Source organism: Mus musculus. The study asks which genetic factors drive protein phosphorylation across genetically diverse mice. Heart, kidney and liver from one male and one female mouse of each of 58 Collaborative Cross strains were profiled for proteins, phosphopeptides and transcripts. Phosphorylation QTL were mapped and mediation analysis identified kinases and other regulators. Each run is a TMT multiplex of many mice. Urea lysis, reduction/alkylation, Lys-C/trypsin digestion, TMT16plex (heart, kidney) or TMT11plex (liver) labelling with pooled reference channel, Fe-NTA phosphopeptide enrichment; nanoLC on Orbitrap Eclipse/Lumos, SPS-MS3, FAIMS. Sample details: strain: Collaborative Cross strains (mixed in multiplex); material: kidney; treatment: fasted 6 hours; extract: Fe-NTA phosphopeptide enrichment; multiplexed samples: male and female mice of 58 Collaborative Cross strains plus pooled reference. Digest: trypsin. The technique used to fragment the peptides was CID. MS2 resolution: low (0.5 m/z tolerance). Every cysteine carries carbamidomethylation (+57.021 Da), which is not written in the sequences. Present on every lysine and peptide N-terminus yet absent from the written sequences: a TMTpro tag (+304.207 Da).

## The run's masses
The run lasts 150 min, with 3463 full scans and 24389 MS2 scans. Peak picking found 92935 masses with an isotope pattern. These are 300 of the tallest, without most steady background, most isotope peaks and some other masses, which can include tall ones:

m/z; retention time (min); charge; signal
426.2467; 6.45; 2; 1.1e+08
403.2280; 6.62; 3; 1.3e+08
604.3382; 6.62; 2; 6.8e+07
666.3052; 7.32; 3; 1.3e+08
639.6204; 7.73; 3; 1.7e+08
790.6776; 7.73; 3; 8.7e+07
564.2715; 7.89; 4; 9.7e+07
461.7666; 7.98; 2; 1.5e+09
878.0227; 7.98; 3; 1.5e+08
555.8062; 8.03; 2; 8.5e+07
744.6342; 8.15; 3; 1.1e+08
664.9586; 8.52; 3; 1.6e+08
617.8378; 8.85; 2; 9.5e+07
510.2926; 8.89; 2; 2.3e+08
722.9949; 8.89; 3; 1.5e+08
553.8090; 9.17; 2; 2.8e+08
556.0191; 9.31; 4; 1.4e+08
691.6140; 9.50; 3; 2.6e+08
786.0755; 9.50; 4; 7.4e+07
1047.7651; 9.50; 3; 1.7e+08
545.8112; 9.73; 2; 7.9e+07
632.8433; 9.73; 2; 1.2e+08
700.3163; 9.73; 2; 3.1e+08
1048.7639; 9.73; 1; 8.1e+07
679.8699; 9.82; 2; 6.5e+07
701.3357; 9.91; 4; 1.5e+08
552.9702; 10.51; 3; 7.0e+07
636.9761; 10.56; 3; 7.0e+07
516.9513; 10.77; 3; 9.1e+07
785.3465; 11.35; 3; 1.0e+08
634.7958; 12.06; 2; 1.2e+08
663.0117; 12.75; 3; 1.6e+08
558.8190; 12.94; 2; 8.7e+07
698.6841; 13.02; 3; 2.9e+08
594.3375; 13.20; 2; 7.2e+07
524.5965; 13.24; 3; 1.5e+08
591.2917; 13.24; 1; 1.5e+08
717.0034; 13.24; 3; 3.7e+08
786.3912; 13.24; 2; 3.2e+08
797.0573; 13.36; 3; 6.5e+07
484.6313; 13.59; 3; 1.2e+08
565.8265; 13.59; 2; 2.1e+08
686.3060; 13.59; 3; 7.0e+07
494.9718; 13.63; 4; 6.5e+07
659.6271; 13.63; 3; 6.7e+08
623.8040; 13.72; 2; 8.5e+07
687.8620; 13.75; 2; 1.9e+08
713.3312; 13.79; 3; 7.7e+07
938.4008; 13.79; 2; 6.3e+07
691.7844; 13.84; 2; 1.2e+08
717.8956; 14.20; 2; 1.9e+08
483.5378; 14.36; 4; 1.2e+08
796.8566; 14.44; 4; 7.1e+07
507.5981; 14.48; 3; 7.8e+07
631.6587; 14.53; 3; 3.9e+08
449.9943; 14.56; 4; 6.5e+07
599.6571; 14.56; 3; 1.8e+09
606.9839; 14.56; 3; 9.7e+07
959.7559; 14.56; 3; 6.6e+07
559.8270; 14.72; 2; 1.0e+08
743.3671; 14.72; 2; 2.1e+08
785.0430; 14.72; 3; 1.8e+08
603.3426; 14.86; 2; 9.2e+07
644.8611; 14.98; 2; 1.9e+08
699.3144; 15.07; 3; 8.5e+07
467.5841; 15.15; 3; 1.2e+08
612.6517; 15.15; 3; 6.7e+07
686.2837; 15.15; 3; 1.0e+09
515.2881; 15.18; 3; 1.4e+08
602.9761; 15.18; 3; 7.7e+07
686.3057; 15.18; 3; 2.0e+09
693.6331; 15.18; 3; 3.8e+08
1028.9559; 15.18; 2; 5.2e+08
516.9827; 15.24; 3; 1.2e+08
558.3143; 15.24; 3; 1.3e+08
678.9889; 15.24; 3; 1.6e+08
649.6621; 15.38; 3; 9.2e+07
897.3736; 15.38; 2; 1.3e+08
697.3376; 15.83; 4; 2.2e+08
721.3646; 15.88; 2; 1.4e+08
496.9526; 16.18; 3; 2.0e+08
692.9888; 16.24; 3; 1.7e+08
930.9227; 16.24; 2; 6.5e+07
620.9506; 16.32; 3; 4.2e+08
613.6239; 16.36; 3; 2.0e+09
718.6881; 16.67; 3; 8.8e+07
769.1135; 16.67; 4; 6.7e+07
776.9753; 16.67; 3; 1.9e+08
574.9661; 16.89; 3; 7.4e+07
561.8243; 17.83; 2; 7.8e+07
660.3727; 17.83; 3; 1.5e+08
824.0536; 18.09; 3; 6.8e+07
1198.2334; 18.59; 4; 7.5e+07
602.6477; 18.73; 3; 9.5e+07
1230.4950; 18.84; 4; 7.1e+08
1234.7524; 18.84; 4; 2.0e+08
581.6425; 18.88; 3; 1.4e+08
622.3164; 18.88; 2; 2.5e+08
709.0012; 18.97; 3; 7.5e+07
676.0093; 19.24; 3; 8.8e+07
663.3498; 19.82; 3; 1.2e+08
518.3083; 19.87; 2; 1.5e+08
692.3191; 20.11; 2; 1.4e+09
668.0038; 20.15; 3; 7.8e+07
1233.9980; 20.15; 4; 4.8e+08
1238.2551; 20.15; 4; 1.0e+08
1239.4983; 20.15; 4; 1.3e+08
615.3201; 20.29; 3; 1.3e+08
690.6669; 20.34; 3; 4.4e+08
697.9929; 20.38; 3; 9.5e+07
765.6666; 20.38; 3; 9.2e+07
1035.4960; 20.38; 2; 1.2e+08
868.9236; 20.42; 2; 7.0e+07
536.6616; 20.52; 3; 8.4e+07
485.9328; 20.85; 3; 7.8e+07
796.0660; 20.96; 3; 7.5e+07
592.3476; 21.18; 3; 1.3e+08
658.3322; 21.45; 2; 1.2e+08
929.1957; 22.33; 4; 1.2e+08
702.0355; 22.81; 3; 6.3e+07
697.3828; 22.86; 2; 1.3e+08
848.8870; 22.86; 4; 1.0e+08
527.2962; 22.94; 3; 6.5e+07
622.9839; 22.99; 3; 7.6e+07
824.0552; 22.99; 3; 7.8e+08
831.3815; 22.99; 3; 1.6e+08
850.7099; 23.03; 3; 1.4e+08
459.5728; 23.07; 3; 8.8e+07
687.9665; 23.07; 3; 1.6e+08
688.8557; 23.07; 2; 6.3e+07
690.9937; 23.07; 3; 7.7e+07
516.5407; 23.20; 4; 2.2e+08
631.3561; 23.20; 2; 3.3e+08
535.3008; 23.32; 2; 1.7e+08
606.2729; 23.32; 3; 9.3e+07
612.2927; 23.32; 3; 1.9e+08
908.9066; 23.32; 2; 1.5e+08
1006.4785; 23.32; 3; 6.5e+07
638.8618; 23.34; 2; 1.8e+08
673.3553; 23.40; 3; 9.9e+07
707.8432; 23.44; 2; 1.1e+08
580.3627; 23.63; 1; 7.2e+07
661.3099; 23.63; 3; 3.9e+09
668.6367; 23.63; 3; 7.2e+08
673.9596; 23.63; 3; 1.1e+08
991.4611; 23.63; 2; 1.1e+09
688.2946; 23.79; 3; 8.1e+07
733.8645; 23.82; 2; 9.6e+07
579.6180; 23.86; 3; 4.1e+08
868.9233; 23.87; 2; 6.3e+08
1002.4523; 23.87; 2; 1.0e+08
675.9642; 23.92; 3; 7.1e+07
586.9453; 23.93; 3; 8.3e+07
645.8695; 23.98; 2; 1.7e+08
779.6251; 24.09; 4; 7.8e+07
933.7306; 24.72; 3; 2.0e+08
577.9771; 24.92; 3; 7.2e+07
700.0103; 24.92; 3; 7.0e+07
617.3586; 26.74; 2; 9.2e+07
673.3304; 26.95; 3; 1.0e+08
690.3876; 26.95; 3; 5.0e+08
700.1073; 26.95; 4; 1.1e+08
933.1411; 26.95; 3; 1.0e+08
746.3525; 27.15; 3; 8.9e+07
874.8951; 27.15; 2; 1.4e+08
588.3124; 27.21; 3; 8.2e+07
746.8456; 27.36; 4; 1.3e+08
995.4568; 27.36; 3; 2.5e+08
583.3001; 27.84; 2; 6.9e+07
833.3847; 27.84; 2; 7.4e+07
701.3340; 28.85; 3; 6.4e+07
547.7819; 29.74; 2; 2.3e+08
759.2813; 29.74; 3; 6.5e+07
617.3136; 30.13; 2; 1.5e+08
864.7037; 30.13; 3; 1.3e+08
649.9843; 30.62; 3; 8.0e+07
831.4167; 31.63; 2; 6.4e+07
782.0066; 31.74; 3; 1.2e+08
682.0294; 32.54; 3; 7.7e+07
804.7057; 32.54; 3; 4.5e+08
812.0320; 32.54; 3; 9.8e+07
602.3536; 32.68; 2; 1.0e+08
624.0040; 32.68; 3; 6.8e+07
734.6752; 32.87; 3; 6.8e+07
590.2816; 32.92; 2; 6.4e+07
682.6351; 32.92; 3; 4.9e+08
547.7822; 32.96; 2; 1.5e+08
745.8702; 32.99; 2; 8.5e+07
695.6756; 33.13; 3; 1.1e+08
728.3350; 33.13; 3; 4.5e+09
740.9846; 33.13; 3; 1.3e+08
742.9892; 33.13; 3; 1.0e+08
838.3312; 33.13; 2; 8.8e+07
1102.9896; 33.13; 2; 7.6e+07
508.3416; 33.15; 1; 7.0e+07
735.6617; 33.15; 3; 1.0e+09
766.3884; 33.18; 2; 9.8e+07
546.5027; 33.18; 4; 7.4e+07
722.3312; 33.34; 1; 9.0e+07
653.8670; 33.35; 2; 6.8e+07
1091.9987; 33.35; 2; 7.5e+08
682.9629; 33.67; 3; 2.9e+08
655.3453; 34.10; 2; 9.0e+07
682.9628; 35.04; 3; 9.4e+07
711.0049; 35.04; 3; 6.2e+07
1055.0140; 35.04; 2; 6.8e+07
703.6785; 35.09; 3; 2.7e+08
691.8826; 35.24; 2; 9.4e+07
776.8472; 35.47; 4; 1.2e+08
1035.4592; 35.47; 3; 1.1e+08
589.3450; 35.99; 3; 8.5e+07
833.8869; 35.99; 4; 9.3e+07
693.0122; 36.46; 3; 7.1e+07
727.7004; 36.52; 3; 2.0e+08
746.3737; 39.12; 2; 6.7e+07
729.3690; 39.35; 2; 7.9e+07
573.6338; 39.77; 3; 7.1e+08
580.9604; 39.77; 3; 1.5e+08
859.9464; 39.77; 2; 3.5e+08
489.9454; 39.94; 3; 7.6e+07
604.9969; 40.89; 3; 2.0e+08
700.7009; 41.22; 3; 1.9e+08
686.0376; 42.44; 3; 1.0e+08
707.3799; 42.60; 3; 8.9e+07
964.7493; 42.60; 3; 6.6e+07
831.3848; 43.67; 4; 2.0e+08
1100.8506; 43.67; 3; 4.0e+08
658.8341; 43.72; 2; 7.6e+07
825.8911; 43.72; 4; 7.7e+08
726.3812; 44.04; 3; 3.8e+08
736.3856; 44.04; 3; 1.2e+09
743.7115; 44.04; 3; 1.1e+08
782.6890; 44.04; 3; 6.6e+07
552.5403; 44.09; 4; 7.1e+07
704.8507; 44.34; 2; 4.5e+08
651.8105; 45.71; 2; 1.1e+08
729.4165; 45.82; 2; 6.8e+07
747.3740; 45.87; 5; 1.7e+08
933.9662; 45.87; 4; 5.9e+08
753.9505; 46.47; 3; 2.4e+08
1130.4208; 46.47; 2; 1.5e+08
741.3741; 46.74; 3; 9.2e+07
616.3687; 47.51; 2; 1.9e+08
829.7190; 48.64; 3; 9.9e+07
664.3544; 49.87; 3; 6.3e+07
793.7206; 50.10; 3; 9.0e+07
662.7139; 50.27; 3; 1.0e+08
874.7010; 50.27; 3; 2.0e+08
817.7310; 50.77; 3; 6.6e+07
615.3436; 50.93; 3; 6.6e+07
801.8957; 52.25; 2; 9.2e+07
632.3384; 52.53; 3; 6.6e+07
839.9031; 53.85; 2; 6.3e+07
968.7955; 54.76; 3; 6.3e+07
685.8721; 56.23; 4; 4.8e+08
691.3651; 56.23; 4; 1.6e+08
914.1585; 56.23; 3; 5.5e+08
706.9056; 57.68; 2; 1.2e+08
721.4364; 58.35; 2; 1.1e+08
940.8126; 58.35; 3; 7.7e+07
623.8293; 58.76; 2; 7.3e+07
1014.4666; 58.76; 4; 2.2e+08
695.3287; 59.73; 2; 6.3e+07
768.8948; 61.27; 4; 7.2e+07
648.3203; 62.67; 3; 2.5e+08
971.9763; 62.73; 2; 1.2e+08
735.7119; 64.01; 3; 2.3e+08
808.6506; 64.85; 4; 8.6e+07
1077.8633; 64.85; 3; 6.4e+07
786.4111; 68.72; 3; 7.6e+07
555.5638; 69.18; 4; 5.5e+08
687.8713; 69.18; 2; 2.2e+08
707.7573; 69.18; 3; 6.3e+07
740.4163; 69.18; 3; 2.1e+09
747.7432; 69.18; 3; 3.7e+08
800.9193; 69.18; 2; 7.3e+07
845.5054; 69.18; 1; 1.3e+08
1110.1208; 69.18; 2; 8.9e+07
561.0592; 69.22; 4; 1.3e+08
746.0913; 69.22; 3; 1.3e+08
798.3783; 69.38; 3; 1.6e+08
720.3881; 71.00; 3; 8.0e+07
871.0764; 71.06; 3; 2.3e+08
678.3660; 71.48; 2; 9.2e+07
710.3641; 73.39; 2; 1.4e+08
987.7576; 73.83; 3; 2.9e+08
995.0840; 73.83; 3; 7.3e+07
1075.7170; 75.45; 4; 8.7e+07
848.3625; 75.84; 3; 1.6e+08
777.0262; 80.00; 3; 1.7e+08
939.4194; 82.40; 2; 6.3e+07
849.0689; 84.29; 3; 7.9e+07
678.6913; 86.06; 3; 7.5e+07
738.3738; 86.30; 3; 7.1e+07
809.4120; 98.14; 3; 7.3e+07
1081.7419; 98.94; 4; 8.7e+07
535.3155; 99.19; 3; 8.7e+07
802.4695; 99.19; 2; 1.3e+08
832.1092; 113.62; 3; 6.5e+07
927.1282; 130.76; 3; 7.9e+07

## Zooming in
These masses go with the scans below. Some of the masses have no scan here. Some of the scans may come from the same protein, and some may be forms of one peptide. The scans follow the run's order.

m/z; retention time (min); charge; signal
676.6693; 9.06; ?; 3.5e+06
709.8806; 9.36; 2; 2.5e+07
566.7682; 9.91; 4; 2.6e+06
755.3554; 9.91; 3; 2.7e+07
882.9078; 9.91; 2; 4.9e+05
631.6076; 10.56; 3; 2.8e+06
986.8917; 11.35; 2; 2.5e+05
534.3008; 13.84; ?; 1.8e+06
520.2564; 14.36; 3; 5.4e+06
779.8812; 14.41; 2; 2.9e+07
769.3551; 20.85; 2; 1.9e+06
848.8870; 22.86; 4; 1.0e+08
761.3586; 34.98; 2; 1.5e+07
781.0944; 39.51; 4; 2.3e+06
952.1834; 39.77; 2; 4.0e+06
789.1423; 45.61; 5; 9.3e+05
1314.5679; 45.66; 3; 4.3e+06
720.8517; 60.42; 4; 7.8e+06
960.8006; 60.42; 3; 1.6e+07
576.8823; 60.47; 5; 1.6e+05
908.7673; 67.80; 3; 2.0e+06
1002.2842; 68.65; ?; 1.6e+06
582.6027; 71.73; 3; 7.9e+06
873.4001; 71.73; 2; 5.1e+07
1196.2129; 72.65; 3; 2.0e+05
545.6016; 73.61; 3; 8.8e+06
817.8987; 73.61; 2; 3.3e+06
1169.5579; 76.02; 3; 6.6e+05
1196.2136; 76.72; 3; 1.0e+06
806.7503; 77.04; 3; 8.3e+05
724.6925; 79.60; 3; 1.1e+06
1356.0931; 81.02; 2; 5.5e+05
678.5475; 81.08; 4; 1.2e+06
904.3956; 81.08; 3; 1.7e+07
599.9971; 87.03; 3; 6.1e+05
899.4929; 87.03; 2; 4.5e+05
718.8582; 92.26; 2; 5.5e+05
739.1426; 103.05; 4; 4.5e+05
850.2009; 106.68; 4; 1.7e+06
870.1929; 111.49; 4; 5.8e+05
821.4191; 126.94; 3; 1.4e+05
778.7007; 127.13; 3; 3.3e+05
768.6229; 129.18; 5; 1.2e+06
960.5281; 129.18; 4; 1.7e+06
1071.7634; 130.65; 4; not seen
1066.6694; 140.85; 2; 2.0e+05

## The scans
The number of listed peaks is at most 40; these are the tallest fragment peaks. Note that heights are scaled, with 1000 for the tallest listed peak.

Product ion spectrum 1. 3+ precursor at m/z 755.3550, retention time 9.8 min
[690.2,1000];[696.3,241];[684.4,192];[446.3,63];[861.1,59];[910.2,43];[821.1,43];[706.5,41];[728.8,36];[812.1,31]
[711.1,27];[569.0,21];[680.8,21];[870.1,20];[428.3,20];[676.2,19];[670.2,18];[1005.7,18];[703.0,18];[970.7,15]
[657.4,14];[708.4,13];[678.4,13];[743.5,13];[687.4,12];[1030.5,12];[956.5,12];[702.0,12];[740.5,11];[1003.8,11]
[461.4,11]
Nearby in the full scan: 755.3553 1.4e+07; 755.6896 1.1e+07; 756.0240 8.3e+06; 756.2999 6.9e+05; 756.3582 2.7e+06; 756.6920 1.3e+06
Hits:
1. RPES(ph)RGS(ph)GVNAAGDGTIR | fairly confident
Protein: Protein-glutamine gamma-glutamyltransferase K (Tgm1, Q9JLF6)
Explained peaks:
446.3	y4
696.3	b9++
910.2	b14++
569.0	b7-H3PO4++
861.1	b14-H3PO4++

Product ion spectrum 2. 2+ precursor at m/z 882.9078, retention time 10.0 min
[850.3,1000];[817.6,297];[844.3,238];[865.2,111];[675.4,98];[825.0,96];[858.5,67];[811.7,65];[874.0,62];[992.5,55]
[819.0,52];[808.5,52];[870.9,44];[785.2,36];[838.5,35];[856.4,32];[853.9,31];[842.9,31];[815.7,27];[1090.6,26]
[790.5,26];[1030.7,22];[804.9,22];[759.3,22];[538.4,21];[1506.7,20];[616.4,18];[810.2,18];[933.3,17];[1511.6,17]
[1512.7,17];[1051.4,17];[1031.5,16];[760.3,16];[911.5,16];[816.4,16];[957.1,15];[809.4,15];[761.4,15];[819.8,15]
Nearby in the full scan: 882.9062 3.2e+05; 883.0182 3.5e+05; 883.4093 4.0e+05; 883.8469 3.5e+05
Hits:
1. QNS(ph)SSSDSGGSIVR | tentative
2. QNSSSS(ph)DSGGSIVR | doubtful
The fragments leave the site open.
Protein: Epidermal growth factor receptor kinase substrate 8 (Eps8, Q08509), if the peptide is right
Explained peaks (best match):
675.4	y7
1090.6	b7
616.4	b3-H3PO4
992.5	b7-H3PO4
874.0	prec-H2O++

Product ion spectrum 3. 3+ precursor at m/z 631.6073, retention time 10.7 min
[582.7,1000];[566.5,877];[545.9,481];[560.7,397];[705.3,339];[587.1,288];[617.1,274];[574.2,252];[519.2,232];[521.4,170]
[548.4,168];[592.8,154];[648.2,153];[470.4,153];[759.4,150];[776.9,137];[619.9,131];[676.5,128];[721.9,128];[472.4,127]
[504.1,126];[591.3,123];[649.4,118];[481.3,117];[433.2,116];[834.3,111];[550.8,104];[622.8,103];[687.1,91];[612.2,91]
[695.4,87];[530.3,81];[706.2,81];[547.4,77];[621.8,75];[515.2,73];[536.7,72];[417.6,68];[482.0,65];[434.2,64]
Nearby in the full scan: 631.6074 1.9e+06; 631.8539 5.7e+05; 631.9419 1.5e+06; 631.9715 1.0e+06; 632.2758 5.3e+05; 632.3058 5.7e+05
Hits:
1. ELES(ph)SEEGGSAEER | tentative
2. ELESS(ph)EEGGSAEER | tentative
The fragments leave the site open.
Protein: Protein Njmu-R1 (Q9CYI0)
Explained peaks (best match):
433.2	y3
504.1	y4
591.3	y5
648.2	y6
705.3	y7
834.3	y8
417.6	y8++
547.4	b2
676.5	b3
695.4	b10++
545.9	b7-H3PO4++
574.2	b8-H3PO4++ or y5-NH3
706.2	y7 iso1

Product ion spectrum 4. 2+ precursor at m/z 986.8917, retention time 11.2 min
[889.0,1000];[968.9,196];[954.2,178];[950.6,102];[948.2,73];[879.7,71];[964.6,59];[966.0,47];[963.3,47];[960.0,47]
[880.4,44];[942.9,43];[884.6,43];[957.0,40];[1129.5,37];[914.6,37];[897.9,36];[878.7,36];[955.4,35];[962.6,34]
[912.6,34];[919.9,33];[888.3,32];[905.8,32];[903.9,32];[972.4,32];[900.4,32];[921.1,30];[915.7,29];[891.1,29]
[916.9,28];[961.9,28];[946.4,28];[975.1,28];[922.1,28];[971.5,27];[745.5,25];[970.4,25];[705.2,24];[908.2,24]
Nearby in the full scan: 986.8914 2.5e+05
Hits:
1. ELES(ph)S(ph)EEGGSAEER | tentative
2. ELES(ph)SEEGGS(ph)AEER | doubtful
The fragments leave the site open.
Protein: Protein Njmu-R1 (Q9CYI0), if the peptide is right
Explained peaks (best match):
963.3	y9
946.4	y9-NH3
745.5	b4-H3PO4
912.6	b5-H3PO4

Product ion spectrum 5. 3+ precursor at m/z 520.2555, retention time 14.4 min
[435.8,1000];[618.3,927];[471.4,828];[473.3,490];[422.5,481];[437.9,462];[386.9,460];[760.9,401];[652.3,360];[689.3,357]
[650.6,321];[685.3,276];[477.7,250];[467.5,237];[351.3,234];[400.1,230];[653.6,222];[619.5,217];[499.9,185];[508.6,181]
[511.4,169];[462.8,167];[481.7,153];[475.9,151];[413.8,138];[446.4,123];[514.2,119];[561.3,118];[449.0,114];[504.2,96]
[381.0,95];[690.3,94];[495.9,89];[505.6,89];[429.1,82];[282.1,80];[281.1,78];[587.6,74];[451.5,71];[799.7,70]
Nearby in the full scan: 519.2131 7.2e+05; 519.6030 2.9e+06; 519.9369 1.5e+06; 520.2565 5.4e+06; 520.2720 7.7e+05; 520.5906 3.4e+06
Hits:
1. GS(ph)GVNAAGDGTIR | confident
Protein: Protein-glutamine gamma-glutamyltransferase K (Tgm1, Q9JLF6)
Explained peaks:
446.4	y4
561.3	y5
281.1	y5++
618.3	y6
689.3	y7
381.0	y8++
437.9	y9++
685.3	b4
435.8	b6++
471.4	b7++
499.9	b8++
386.9	b6-H3PO4++
422.5	b7-H3PO4++
508.6	b9-H3PO4++
619.5	y6 iso1
690.3	y7 iso1

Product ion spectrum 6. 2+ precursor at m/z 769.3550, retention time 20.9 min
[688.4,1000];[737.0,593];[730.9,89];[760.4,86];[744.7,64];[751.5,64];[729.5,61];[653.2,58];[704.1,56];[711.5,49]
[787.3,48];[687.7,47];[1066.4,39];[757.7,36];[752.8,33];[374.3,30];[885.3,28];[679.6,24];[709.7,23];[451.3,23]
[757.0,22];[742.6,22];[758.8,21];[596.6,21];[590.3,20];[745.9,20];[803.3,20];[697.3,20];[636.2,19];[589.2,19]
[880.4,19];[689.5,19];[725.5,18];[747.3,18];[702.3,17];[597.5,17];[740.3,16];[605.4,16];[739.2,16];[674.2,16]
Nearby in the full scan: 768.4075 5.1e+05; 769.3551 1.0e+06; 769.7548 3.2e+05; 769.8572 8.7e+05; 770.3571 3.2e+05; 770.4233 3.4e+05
Hits:
1. S(ph)GENIPM(ox)AYR | fairly confident
Protein: Protein-glutamine gamma-glutamyltransferase K (Tgm1, Q9JLF6)
Explained peaks:
653.2	y5
1066.4	y9
885.3	b5
674.2	b4-H3PO4
787.3	b5-H3PO4
760.4	prec-H2O++

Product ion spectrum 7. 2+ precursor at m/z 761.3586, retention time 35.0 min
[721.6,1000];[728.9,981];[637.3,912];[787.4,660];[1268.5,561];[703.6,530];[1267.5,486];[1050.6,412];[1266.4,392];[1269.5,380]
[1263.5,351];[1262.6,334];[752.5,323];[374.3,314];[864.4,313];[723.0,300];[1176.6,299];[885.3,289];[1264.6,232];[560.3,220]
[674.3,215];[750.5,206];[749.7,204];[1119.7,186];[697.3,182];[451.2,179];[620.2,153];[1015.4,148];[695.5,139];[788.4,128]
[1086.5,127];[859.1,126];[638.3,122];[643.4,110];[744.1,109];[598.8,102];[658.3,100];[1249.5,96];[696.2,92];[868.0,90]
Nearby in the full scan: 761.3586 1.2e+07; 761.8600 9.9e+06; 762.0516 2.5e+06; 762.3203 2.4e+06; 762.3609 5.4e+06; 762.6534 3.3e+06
Compared with scan 6, the neutral mass is about 15.99 Da lighter. Shared peaks include scan 6's b5. Moved by the same mass: that scan's y5 to 637.3, y9 to 1050.6.
Hits:
1. S(ph)GENIPMAYR | confident
Protein: Protein-glutamine gamma-glutamyltransferase K (Tgm1, Q9JLF6)
Explained peaks:
637.3	y5
750.5	y6
864.4	y7
1050.6	y9
658.3	b3
885.3	b5
620.2	y5-NH3
560.3	b3-H3PO4
674.3	b4-H3PO4
787.4	b5-H3PO4
1015.4	b7-H3PO4
1086.5	b8-H3PO4
1249.5	b9-H3PO4
752.5	prec-H2O++
638.3	y5 iso1
788.4	b5-H3PO4 iso1

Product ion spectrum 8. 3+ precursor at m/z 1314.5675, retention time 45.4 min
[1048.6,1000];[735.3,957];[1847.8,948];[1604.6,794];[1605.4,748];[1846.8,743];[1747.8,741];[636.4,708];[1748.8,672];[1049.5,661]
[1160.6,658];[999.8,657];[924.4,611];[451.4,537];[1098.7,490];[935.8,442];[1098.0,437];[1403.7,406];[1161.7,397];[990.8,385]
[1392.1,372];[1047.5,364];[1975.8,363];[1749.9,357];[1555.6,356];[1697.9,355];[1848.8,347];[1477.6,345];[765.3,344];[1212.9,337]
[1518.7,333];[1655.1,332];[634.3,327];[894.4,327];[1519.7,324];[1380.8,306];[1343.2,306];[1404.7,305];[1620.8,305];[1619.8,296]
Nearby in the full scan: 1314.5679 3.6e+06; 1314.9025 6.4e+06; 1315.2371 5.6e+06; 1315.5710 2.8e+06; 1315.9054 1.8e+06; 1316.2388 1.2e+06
Hits:
1. AEETPSQLDQDTQVQDMDEGS(ph)DDEEEGQK | confident
Protein: Splicing factor 3A subunit 1 (Sf3a1, Q8K4Z5)
Explained peaks:
451.4	y1
636.4	y3
765.3	y4
894.4	y5
1477.6	y10
1048.6	y15++
1098.0	y16++
1212.9	y18++
1555.6	y24++
1655.1	y26++
634.3	b3
735.3	b4
1047.5	b7
1160.6	b8
1403.7	b10
1518.7	b11
1619.8	b12
1747.8	b13
1846.8	b14
924.4	b14++
1604.6	y25++ or b26-H3PO4++
1161.7	b8 iso1
1404.7	b10 iso1
1519.7	b11 iso1
1620.8	b12 iso1
1748.8	b13 iso1
1847.8	b14 iso1

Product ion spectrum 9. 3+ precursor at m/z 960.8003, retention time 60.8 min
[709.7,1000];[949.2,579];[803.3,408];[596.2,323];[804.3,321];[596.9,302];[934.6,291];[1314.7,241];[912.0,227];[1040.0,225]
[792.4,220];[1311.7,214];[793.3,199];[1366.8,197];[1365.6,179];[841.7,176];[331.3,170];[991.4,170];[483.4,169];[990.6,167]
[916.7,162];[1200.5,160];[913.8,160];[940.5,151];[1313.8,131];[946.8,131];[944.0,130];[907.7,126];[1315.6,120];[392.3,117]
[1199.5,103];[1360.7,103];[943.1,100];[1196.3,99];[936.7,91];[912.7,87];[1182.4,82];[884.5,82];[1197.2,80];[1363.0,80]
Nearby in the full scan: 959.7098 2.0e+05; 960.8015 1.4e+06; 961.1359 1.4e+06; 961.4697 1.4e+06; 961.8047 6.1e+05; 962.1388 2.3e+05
Hits:
1. SPWQPPTTPS(ph)PEPEPVPEPDRR | fairly confident
Protein: a variant or close relative of Protein-glutamine gamma-glutamyltransferase K (Tgm1, Q9JLF6)
Explained peaks:
331.3	y2
483.4	y8++
709.7	y12++
841.7	y14++
991.4	y17++
1040.0	y18++
392.3	b1
803.3	b4
1199.5	b8
1365.6	b10-H3PO4
596.2	y10++ or y16-H3PO4+++
1196.3	y21-H3PO4++ or y20++

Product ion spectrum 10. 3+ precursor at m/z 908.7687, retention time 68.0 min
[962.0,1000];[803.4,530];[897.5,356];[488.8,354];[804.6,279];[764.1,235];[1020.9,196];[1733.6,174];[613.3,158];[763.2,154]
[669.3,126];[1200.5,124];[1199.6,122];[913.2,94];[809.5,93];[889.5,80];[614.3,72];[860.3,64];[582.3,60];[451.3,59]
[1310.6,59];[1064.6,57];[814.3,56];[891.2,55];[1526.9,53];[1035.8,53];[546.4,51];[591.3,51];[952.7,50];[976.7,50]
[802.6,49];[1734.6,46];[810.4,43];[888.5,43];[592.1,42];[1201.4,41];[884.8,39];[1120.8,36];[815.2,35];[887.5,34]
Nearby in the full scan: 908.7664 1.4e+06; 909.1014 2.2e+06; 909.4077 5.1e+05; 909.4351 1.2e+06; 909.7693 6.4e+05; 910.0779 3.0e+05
Against scan 9, the neutral mass is about 156.09 Da lighter. Recurring here: scan 9's b4 and b8. Moved by the same mass, divided by the ion's charge: scan 9's y14++ to 763.2 (y13++ here), y17++ to 913.2 (y16++ here).
Hits:
1. SPWQPPTTPS(ph)PEPEPVPEPDR | fairly confident
Protein: a variant or close relative of Protein-glutamine gamma-glutamyltransferase K (Tgm1, Q9JLF6)
Explained peaks:
613.3	y5
809.5	y7
763.2	y13++
814.3	y14++
913.2	y16++
803.4	b4
1199.6	b8
976.7	y18-H3PO4++
884.8	b13-H2O++
1120.8	b18-H3PO4++
614.3	y5 iso1
810.4	y7 iso1

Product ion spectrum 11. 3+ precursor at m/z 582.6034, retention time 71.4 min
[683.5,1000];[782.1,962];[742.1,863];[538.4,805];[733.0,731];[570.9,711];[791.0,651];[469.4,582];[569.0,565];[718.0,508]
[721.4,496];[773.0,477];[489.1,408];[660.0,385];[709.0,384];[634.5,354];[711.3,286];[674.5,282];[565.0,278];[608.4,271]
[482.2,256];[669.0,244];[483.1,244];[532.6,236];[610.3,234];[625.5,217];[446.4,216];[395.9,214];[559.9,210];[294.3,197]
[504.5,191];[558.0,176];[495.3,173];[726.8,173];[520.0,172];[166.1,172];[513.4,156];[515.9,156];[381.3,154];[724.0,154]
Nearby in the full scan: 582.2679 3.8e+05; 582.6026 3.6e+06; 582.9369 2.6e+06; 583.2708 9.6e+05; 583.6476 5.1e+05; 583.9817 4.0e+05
Hits:
1. SDTIS(ph)FTQTSQF | fairly confident
Protein: Excitatory amino acid transporter 3 (Slc1a1, P51906)
Explained peaks:
166.1	y1
294.3	y2
381.3	y3
482.2	y4
610.3	y5
711.3	y6
608.4	b3
721.4	b4
569.0	b7++
683.5	b9++
726.8	b10++
791.0	b11++
469.4	b6-H3PO4++
520.0	b7-H3PO4++
559.9	b7-H2O++
634.5	b9-H3PO4++
674.5	b9-H2O++
718.0	b10-H2O++
742.1	b11-H3PO4++
782.1	b11-H2O++

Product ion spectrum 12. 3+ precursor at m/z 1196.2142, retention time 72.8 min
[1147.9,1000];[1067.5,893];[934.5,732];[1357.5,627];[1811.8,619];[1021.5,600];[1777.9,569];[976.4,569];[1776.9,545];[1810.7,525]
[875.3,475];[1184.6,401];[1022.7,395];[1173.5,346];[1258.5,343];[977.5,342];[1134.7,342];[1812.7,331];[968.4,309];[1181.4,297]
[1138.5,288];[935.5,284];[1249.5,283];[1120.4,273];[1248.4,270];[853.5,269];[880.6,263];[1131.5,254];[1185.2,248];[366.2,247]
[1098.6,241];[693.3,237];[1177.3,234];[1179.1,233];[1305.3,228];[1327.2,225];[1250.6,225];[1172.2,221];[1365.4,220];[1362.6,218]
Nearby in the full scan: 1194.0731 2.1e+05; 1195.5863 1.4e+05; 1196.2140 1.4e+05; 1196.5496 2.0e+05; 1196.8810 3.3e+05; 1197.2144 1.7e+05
Hits:
1. SSVDIQSPEGGDNSVPLS(ph)SIEQTPNEESSNV | doubtful
2. SSVDIQSPEGGDNSVPLSS(ph)IEQTPNEESSNV | doubtful
The fragments leave the site open.
Protein: Glycophorin-A (Gypa, P14220), if the peptide is right
Explained peaks (best match):
875.3	y8
976.4	y9
1810.7	y16
693.3	b4
934.5	b6
1021.5	b7
1776.9	b15
1177.3	b20++
935.5	b6 iso1
977.5	y9 iso1
1777.9	b15 iso1
1811.8	y16 iso1

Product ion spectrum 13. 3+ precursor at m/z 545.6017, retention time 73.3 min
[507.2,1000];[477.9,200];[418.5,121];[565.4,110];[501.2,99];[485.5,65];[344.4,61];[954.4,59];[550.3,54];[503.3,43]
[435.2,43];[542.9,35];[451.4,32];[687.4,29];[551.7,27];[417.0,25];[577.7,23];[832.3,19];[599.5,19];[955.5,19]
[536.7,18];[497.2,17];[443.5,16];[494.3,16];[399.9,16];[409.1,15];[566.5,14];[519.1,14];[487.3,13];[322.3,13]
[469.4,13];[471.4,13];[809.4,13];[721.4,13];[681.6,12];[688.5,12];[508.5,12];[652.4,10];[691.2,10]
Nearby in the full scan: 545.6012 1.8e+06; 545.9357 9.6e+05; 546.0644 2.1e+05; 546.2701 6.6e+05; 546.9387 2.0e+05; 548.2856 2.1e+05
Hits:
1. IFSS(ph)EHDIFR | fairly confident
2. IFS(ph)SEHDIFR | doubtful
The fragments leave the site open.
Protein: Long-chain specific acyl-CoA dehydrogenase, mitochondrial (Acadl, P51174)
Explained peaks (best match):
435.2	y3
550.3	y4
687.4	y5
344.4	y5++
418.5	b1
565.4	b2
551.7	b7-H3PO4++
566.5	b2 iso1
688.5	y5 iso1

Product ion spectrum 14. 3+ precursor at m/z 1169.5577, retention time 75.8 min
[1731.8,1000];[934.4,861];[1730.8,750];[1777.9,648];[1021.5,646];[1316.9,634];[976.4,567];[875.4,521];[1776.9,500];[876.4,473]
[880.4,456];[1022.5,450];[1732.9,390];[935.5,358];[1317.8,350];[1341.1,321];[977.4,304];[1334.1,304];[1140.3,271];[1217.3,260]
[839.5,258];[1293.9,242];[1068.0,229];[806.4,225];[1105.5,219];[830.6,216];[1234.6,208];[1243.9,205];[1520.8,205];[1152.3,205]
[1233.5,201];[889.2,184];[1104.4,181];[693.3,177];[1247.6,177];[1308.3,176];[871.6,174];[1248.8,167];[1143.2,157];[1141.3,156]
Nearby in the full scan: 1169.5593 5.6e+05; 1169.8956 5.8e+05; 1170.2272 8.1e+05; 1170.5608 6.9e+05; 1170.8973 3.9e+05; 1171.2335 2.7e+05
Hits:
1. SSVDIQSPEGGDNSVPLSSIEQTPNEESSNV | fairly confident
Protein: Glycophorin-A (Gypa, P14220)
Explained peaks:
875.4	y8
976.4	y9
1104.4	y10
1233.5	y11
1520.8	y14
1730.8	y16
693.3	b4
806.4	b5
934.4	b6
1021.5	b7
1247.6	b9
839.5	b14++
1776.9	b15
889.2	b15++
1316.9	b23++
935.5	b6 iso1
977.4	y9 iso1
1022.5	b7 iso1
1248.8	b9 iso1
1731.8	y16 iso1
1777.9	b15 iso1

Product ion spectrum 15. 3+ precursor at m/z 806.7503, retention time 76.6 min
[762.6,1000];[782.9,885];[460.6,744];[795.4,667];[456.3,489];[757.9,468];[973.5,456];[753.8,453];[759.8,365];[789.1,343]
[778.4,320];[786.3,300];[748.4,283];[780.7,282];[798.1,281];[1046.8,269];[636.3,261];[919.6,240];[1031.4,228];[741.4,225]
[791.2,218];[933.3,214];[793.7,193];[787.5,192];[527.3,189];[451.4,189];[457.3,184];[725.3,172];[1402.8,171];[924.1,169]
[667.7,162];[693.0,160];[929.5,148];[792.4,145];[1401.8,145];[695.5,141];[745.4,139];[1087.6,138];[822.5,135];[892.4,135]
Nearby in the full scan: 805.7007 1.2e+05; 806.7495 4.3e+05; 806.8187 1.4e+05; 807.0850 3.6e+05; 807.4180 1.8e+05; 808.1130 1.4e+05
Hits:
1. PFSPPVTSNTS(ph)PPPTAPLAR | leaning
2. PFSPPVTS(ph)NTSPPPTAPLAR | doubtful
3. PFSPPVTSNT(ph)SPPPTAPLAR | doubtful
The fragments leave the site open.
Protein: F-BAR domain only protein 2 (Fcho2, Q3UQN2)
Explained peaks (best match):
456.3	y4
527.3	y5
725.3	y7
822.5	y8
919.6	y9
460.6	y9++
745.4	y14++
892.4	y17++
636.3	b3
929.5	b6
1401.8	b11-H3PO4
741.4	b11-H2O++
933.3	b16-H3PO4++
457.3	y4 iso1

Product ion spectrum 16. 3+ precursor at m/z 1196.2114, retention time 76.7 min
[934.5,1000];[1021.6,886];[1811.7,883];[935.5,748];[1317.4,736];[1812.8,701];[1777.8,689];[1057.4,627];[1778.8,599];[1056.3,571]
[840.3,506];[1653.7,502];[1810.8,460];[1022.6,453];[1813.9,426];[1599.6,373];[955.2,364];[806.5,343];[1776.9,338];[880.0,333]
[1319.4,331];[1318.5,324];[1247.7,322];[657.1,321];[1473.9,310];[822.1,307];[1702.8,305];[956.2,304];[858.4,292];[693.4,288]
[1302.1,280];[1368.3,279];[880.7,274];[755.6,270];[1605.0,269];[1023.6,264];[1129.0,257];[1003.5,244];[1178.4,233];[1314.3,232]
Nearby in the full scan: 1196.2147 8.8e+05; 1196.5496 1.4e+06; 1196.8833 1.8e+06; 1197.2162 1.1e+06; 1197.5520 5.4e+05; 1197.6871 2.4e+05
Hits:
1. SSVDIQSPEGGDNSVPLSSIEQTPNEESS(ph)NV | tentative
2. SSVDIQSPEGGDNSVPLSSIEQTPNEES(ph)SNV | tentative
The fragments leave the site open.
Protein: Glycophorin-A (Gypa, P14220)
Explained peaks (best match):
858.4	y7
955.2	y8
1056.3	y9
1810.8	y16
693.4	b4
806.5	b5
934.5	b6
1021.6	b7
1247.7	b9
1776.9	b15
1003.5	b7-H2O
880.0	b15-H2O++
1129.0	b20-H2O++ or b20-NH3++
935.5	b6 iso1
1022.6	b7 iso1

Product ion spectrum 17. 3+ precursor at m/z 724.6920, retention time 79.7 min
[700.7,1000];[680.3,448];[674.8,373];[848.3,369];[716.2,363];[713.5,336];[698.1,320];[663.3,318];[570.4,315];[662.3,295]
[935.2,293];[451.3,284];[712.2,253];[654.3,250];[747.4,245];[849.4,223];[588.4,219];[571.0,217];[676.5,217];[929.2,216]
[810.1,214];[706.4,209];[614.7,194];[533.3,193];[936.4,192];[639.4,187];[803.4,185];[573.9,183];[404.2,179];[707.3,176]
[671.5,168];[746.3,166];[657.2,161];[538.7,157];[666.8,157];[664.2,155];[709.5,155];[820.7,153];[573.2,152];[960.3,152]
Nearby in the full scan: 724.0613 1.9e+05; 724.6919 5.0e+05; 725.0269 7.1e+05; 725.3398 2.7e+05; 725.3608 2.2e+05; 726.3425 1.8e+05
Hits:
1. GLLSQGS(ph)PLSWEETQR | fairly confident
2. GLLS(ph)QGSPLSWEETQR | doubtful
The fragments leave the site open.
Protein: Glutamate--cysteine ligase catalytic subunit (Gclc, P97494)
Explained peaks (best match):
404.2	y3
533.3	y4
662.3	y5
848.3	y6
573.2	y9++
657.2	y10++
588.4	b3
803.4	b5
663.3	b10++
570.4	b9-H3PO4++ or b3-H2O
935.2	y7 or b14++

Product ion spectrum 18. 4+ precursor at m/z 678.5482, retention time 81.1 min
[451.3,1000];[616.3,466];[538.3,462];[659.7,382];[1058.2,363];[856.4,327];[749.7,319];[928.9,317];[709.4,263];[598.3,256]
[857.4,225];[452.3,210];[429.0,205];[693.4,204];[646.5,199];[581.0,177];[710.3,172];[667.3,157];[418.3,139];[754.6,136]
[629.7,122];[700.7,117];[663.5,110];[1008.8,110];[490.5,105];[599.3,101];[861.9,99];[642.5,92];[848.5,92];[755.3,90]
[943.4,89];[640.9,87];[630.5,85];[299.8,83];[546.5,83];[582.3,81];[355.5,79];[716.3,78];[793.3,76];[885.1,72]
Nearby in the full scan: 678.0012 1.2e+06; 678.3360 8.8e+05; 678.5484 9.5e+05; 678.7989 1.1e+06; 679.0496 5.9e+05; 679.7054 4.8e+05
Hits:
1. IYQFPDCDS(ph)DEDEDFK | fairly confident
Protein: Septin-4 (Septin4, P28661)
Explained peaks:
451.3	y1
598.3	y2
299.8	y2++
418.3	b1
709.4	b3
355.5	b3++
856.4	b4
693.4	y9-H3PO4++
663.5	b8-H2O++
1008.8	b14-H3PO4++
452.3	y1 iso1
599.3	y2 iso1
857.4	b4 iso1

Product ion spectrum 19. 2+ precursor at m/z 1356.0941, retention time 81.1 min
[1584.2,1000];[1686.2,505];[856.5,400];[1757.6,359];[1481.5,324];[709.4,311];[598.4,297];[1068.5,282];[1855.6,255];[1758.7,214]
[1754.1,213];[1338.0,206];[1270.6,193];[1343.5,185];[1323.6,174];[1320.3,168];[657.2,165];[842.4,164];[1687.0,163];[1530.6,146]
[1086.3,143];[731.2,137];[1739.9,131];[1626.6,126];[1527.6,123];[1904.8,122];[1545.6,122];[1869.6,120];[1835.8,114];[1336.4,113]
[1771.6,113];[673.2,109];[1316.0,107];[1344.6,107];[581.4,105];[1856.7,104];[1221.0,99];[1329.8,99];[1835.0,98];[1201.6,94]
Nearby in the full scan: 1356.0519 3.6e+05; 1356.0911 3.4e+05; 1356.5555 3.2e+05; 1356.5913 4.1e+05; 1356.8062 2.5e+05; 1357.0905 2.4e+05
The same neutral mass as scan 18, at another charge and at about the same time. The peaks in common include that scan's b3, b4 and y2.
Hits:
1. IYQFPDCDS(ph)DEDEDFK | confident
Protein: Septin-4 (Septin4, P28661)
Explained peaks:
598.4	y2
842.4	y4
1086.3	y6
1201.6	y7
1855.6	y12
581.4	b2
709.4	b3
856.5	b4
1068.5	b6
1343.5	b8
1869.6	b12
1270.6	y8-H3PO4
1545.6	y10-H3PO4
1626.6	y10-NH3
1757.6	y12-H3PO4
1904.8	y13-H3PO4
1527.6	b10-H3PO4
1771.6	b12-H3PO4
1344.6	b8 iso1
1856.7	y12 iso1

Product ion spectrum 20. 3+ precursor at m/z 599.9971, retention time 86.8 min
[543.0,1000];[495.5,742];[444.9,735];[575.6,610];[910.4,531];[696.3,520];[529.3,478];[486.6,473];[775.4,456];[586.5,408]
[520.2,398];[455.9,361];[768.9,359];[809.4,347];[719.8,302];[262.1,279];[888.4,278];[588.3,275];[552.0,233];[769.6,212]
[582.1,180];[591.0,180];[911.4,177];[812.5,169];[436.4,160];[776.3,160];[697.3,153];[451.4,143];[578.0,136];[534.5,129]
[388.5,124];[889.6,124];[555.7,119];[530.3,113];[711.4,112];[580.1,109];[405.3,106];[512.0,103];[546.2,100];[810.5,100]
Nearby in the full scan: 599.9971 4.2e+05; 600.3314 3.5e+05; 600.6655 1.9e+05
Hits:
1. VSIGNITLS(ph)PAVSR | confident
Protein: F-BAR domain only protein 2 (Fcho2, Q3UQN2)
Explained peaks:
262.1	y2
529.3	y5
696.3	y6
809.4	y7
405.3	y7++
910.4	y8
455.9	y8++
775.4	b5
495.5	b7++
552.0	b8++
768.9	b12++
711.4	y7-H3PO4
520.2	y10-H3PO4++
543.0	b8-H2O++
586.5	b9-H3PO4++
719.8	b11++ or b12-H3PO4++
812.5	b13++ or y8-H3PO4
530.3	y5 iso1
697.3	y6 iso1
776.3	b5 iso1
810.5	y7 iso1
911.4	y8 iso1

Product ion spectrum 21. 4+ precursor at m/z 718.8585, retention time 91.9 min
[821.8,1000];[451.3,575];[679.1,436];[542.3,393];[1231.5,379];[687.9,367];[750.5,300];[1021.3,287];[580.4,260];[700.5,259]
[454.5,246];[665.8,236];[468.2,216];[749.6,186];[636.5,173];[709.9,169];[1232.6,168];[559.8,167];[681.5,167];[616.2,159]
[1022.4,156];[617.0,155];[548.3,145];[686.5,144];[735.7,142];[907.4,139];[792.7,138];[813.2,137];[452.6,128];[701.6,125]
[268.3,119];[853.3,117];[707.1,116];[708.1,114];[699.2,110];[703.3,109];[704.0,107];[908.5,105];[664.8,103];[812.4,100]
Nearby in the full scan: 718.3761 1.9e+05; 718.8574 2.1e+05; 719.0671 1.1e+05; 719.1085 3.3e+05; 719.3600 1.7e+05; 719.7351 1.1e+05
Hits:
1. ES(ph)GTDFPIPAVPPGTDPETEK | tentative
2. ESGT(ph)DFPIPAVPPGTDPETEK | doubtful
The fragments leave the site open.
Protein: Septin-4 (Septin4, P28661)
Explained peaks (best match):
451.3	y1
580.4	y2
681.5	y3
907.4	y5
454.5	y5++
687.9	y10++
821.8	y13++
1021.3	b6
559.8	b7++
1231.5	b8
664.8	b9++
700.5	b10++
749.6	b12-H3PO4++
1232.6	b8 iso1

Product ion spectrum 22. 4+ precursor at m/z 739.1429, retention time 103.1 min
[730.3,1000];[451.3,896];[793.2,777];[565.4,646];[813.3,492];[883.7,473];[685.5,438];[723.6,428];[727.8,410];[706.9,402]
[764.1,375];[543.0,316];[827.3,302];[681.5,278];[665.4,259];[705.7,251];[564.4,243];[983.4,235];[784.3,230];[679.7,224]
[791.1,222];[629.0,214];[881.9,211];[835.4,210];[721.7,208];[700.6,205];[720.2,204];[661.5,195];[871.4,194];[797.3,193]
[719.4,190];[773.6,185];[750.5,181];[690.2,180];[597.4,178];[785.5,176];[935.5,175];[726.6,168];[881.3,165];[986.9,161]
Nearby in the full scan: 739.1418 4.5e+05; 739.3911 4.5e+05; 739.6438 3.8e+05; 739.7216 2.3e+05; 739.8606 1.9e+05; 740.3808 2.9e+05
Hits:
1. T(ph)VDLGLTGDLGVVHPSLGDSANK | leaning
2. TVDLGLT(ph)GDLGVVHPSLGDSANK | doubtful
The fragments leave the site open.
Protein: Complex I assembly factor ACAD9, mitochondrial (Acad9, Q8JZN5)
Explained peaks (best match):
451.3	y1
565.4	y2
723.6	y4
793.2	y13++
935.5	y16++
983.4	b6
881.9	b14++
813.3	b13++ or b4

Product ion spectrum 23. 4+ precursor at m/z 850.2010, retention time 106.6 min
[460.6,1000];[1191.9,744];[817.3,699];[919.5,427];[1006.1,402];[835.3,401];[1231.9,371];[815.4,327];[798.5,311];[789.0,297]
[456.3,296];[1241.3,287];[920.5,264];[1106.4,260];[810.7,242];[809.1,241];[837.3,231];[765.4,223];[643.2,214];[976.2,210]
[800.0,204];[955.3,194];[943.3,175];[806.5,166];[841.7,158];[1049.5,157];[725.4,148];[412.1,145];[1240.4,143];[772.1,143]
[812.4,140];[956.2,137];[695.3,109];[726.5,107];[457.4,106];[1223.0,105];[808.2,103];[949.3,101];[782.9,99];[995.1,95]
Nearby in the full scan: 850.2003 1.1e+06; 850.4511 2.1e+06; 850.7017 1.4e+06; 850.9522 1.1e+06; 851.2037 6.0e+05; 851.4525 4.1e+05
Hits:
1. LSGINEIPRPFSPPVTSNTS(ph)PPPTAPLAR | tentative
2. LSGINEIPRPFS(ph)PPVTSNTSPPPTAPLAR | doubtful
3. LSGINEIPRPFSPPVTS(ph)NTSPPPTAPLAR | doubtful
4. LSGINEIPRPFSPPVTSNT(ph)SPPPTAPLAR | doubtful
The fragments leave the site open.
Protein: F-BAR domain only protein 2 (Fcho2, Q3UQN2)
Explained peaks (best match):
456.3	y4
725.4	y7
412.1	y8++
919.5	y9
460.6	y9++
955.3	b15++
1106.4	b18++
1240.4	b20++ or y23++
457.4	y4 iso1
920.5	y9 iso1

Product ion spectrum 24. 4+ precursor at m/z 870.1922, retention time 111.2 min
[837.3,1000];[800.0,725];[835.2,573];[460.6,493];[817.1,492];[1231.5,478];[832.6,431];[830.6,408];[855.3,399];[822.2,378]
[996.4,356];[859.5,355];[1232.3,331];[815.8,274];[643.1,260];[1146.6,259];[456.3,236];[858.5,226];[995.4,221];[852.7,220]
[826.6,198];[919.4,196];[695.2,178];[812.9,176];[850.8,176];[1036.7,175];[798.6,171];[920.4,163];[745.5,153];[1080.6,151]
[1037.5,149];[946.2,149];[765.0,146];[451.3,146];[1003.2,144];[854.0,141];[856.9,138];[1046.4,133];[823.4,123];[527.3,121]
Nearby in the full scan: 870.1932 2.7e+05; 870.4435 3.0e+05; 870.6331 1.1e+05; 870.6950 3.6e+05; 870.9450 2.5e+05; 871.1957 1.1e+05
Hits:
1. LSGINEIPRPFS(ph)PPVTSNTS(ph)PPPTAPLAR | tentative
2. LS(ph)GINEIPRPFSPPVTSNTS(ph)PPPTAPLAR | doubtful
3. LSGINEIPRPFSPPVTS(ph)NTS(ph)PPPTAPLAR | doubtful
4. LSGINEIPRPFS(ph)PPVTS(ph)NTSPPPTAPLAR | doubtful
The fragments leave the site open.
Protein: F-BAR domain only protein 2 (Fcho2, Q3UQN2), if the peptide is right
Explained peaks (best match):
456.3	y4
527.3	y5
822.2	y8
919.4	y9
745.5	y14++
643.1	b9++
765.0	b11++
995.4	b15++
946.2	b15-H3PO4++
996.4	b16-H3PO4++
1036.7	b16-H2O++
1231.5	b20-H3PO4++ or y23-H3PO4++

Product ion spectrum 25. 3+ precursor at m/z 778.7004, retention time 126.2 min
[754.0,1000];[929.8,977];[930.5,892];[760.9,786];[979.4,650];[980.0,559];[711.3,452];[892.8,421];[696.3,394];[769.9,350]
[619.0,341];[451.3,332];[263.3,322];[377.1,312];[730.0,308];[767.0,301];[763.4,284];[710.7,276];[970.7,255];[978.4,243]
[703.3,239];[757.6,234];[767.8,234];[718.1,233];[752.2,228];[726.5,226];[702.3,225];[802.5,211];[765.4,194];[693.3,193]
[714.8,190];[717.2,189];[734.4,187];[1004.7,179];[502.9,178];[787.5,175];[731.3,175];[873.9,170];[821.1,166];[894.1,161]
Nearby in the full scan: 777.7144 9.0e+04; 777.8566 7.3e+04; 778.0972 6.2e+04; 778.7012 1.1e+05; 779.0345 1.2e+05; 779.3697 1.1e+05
Hits:
1. ELEQMDVS(ph)SEVNIVNPF | tentative
2. ELEQMDVSS(ph)EVNIVNPF | tentative
The fragments leave the site open.
Protein: Excitatory amino acid transporter 3 (Slc1a1, P51906)
Explained peaks (best match):
263.3	y2
377.1	y3
703.3	y6
802.5	y7
702.3	b9++
767.0	b10++
929.8	b13++
979.4	b14++
787.5	b4-NH3
693.3	b9-H2O++
718.1	b10-H3PO4++

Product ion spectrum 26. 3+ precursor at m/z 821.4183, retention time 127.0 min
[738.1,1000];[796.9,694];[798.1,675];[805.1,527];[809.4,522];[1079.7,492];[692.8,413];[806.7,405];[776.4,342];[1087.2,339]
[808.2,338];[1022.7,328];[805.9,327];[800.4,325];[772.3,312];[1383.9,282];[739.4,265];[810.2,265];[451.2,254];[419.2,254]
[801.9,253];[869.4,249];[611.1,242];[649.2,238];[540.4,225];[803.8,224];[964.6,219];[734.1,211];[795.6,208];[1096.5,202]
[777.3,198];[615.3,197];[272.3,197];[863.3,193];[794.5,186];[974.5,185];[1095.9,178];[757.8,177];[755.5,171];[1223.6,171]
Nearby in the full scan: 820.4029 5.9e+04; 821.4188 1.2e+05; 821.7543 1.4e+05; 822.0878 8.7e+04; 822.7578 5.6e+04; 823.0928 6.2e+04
Hits:
1. TFGGAPGFSLGSPLSS(ph)PVFPR | leaning
2. TFGGAPGFSLGSPLS(ph)SPVFPR | doubtful
The fragments leave the site open.
Protein: Desmin (Des, P31001)
Explained peaks (best match):
272.3	y2
419.2	y3
615.3	y5
869.4	y7
1079.7	y9
540.4	y9++
1223.6	y11
863.3	y16++
738.1	b5
1383.9	b12
692.8	b12++
1022.7	b18++
1087.2	b19-H2O++
1095.9	b20-H3PO4++ or b19++

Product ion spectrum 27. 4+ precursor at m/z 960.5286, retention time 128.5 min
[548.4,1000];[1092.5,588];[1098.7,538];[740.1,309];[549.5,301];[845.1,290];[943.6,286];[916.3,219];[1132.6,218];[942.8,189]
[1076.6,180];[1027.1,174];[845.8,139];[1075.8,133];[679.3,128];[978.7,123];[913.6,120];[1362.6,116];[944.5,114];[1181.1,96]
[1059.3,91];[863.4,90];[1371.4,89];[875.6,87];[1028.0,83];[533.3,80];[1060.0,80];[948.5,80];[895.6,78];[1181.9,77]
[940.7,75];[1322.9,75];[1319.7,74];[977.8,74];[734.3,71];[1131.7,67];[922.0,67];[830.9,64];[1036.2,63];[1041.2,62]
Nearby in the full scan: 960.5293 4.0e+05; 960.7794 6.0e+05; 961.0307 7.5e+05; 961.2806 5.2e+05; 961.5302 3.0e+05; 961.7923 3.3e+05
Hits:
1. SADTPSAPS(ph)PPPTPAPVPVPLPPSVPAPVSVPK | leaning
2. SADTPSAPSPPPT(ph)PAPVPVPLPPSVPAPVSVPK | doubtful
3. SADTPS(ph)APSPPPTPAPVPVPLPPSVPAPVSVPK | doubtful
The fragments leave the site open.
Protein: Epidermal growth factor receptor kinase substrate 8 (Eps8, Q08509)
Explained peaks (best match):
548.4	y2
734.3	y4
1098.7	y8
740.1	y12++
845.1	y14++
1041.2	y18++
679.3	b4
863.4	b6
1371.4	b25++
913.6	y6-NH3
830.9	b15-H3PO4++
1075.8	b20-H3PO4++
1181.1	b21++ or b22-H3PO4++
549.5	y2 iso1

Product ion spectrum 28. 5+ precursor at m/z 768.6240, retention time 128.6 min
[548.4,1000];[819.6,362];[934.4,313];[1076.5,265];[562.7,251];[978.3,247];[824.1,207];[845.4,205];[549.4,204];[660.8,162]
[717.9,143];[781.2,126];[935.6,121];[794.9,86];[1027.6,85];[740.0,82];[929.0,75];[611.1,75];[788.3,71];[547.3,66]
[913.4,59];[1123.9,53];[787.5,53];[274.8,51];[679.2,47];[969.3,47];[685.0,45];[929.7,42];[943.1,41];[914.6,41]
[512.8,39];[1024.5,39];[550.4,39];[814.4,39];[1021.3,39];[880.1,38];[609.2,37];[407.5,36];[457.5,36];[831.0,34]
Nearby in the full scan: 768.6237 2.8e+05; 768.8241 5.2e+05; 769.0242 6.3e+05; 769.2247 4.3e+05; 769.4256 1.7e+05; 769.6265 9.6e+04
Hits:
1. SADTPSAPS(ph)PPPTPAPVPVPLPPSVPAPVSVPK | leaning
2. SADTPSAPSPPPT(ph)PAPVPVPLPPSVPAPVSVPK | doubtful
The fragments leave the site open.
Protein: Epidermal growth factor receptor kinase substrate 8 (Eps8, Q08509)
Explained peaks (best match):
548.4	y2
274.8	y2++
740.0	y12++
943.1	y16++
679.2	b4
934.4	b7
978.3	b17++
845.4	b6-H2O or y14++
1076.5	y19++ or b19++
549.4	y2 iso1
935.6	b7 iso1

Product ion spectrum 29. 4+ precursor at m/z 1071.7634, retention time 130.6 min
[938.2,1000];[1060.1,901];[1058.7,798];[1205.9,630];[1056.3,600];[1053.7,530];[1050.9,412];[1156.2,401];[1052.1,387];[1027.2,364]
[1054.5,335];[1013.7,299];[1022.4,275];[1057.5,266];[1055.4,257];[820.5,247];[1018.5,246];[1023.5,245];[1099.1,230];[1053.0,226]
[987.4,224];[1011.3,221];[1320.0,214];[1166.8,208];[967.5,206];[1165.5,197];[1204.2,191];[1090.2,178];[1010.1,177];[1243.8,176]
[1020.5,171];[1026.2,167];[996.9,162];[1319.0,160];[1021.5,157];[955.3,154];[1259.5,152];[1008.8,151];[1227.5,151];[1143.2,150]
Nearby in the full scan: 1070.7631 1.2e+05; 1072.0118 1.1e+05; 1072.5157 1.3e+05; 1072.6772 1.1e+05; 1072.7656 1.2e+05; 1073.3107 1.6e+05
Hits:
1. ELEQM(ox)DVSS(ph)EVNIVNPFALEPTTLDNEDSDTK | tentative
2. ELEQM(ox)DVS(ph)SEVNIVNPFALEPTTLDNEDSDTK | doubtful
The fragments leave the site open.
Protein: Excitatory amino acid transporter 3 (Slc1a1, P51906), if the peptide is right
Explained peaks (best match):
1227.5	y8
820.5	y12++
1050.9	y16++
1099.1	y17++
1156.2	y18++
1205.9	y19++
1165.5	b7
1166.8	b17++

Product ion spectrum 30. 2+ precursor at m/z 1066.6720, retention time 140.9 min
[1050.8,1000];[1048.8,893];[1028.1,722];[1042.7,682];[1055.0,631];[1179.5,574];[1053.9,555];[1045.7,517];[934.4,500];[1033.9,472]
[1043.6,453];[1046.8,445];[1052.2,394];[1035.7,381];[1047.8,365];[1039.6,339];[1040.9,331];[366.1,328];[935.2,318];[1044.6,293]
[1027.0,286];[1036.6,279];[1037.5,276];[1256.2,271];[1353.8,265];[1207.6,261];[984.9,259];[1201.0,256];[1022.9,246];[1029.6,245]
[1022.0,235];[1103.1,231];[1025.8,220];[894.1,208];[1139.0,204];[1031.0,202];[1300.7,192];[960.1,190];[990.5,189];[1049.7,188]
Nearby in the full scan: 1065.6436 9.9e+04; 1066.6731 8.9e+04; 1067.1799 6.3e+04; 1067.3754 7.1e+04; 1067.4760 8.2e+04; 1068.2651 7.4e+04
Hits: unidentified

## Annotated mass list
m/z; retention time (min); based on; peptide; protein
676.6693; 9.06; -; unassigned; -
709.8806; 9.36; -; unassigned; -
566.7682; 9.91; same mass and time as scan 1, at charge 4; RPES(ph)RGS(ph)GVNAAGDGTIR; Tgm1
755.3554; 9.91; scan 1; RPES(ph)RGS(ph)GVNAAGDGTIR; Tgm1
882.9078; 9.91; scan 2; QNS(ph)SSSDSGGSIVR (only a guess); Eps8, if the peptide is right
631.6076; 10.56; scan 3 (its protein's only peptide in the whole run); ELES(ph)SEEGGSAEER (site uncertain); Protein Njmu-R1 (Q9CYI0) (rests on one peptide)
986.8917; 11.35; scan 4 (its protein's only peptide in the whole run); ELES(ph)S(ph)EEGGSAEER (uncertain); Protein Njmu-R1 (Q9CYI0), if the peptide is right (rests on one peptide)
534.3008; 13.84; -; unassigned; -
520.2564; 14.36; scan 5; GS(ph)GVNAAGDGTIR; Tgm1
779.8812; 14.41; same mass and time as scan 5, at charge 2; GS(ph)GVNAAGDGTIR; Tgm1
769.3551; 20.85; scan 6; S(ph)GENIPM(ox)AYR; Tgm1
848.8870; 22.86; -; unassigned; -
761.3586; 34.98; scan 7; S(ph)GENIPMAYR; Tgm1
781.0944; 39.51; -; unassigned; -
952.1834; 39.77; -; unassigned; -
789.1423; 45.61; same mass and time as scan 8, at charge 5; AEETPSQLDQDTQVQDMDEGS(ph)DDEEEGQK; Sf3a1
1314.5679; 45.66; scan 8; AEETPSQLDQDTQVQDMDEGS(ph)DDEEEGQK; Sf3a1
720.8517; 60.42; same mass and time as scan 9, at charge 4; SPWQPPTTPS(ph)PEPEPVPEPDRR; a variant or close relative of Tgm1
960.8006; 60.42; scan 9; SPWQPPTTPS(ph)PEPEPVPEPDRR; a variant or close relative of Tgm1
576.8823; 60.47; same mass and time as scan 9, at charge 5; SPWQPPTTPS(ph)PEPEPVPEPDRR; a variant or close relative of Tgm1
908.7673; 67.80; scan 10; SPWQPPTTPS(ph)PEPEPVPEPDR; a variant or close relative of Tgm1
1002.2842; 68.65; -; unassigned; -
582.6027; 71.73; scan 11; SDTIS(ph)FTQTSQF; Slc1a1
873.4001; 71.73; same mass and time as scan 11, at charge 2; SDTIS(ph)FTQTSQF; Slc1a1
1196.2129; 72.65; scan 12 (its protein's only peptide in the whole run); SSVDIQSPEGGDNSVPLS(ph)SIEQTPNEESSNV (only a guess); Gypa, if the peptide is right (rests on one peptide)
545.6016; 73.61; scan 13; IFSS(ph)EHDIFR (site uncertain); Acadl
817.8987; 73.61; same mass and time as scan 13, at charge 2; IFSS(ph)EHDIFR (site uncertain); Acadl
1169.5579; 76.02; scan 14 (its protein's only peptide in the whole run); SSVDIQSPEGGDNSVPLSSIEQTPNEESSNV; Gypa (rests on one peptide)
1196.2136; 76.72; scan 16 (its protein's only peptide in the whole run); SSVDIQSPEGGDNSVPLSSIEQTPNEESS(ph)NV (site uncertain); Gypa (rests on one peptide)
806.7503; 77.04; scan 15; PFSPPVTSNTS(ph)PPPTAPLAR (site uncertain); Fcho2
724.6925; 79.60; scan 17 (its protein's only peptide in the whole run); GLLSQGS(ph)PLSWEETQR (site uncertain); Gclc (rests on one peptide)
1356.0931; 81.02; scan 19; IYQFPDCDS(ph)DEDEDFK; Septin4
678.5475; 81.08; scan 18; IYQFPDCDS(ph)DEDEDFK; Septin4
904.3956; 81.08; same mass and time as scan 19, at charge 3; IYQFPDCDS(ph)DEDEDFK; Septin4
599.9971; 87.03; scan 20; VSIGNITLS(ph)PAVSR; Fcho2
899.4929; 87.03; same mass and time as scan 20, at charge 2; VSIGNITLS(ph)PAVSR; Fcho2
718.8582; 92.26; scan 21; ES(ph)GTDFPIPAVPPGTDPETEK (site uncertain); Septin4
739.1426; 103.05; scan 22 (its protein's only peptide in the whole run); T(ph)VDLGLTGDLGVVHPSLGDSANK (site uncertain); Acad9 (rests on one peptide)
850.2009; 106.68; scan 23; LSGINEIPRPFSPPVTSNTS(ph)PPPTAPLAR (site uncertain); Fcho2
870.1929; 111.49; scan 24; LSGINEIPRPFS(ph)PPVTSNTS(ph)PPPTAPLAR (only a guess); Fcho2, if the peptide is right
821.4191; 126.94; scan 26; TFGGAPGFSLGSPLSS(ph)PVFPR (site uncertain); Des
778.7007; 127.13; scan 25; ELEQMDVS(ph)SEVNIVNPF (site uncertain); Slc1a1
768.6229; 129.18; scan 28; SADTPSAPS(ph)PPPTPAPVPVPLPPSVPAPVSVPK (site uncertain); Eps8
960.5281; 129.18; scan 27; SADTPSAPS(ph)PPPTPAPVPVPLPPSVPAPVSVPK (site uncertain); Eps8
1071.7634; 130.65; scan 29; ELEQM(ox)DVSS(ph)EVNIVNPFALEPTTLDNEDSDTK (only a guess); Slc1a1, if the peptide is right
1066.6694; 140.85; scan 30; unassigned; -

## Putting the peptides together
- Scans 1, 5, 6, 7, 9 and 10: 5 peptides of Protein-glutamine gamma-glutamyltransferase K (Tgm1, Q9JLF6) or of its close relatives.
- Scans 11 and 25: 2 peptides of Excitatory amino acid transporter 3 (Slc1a1, P51906). These scans cover residues 468-484 and 512-523 of its 523 residues. Scan 29 may belong here too.
- Scans 15, 20 and 23: 3 peptides of F-BAR domain only protein 2 (Fcho2, Q3UQN2). These scans cover residues 379-392 and 476-504 of its 809 residues. Scan 24 may belong here too.
- Scans 18, 19 and 21: 2 peptides of Septin-4 (Septin4, P28661). These scans cover residues 317-332 and 431-451 of its 478 residues.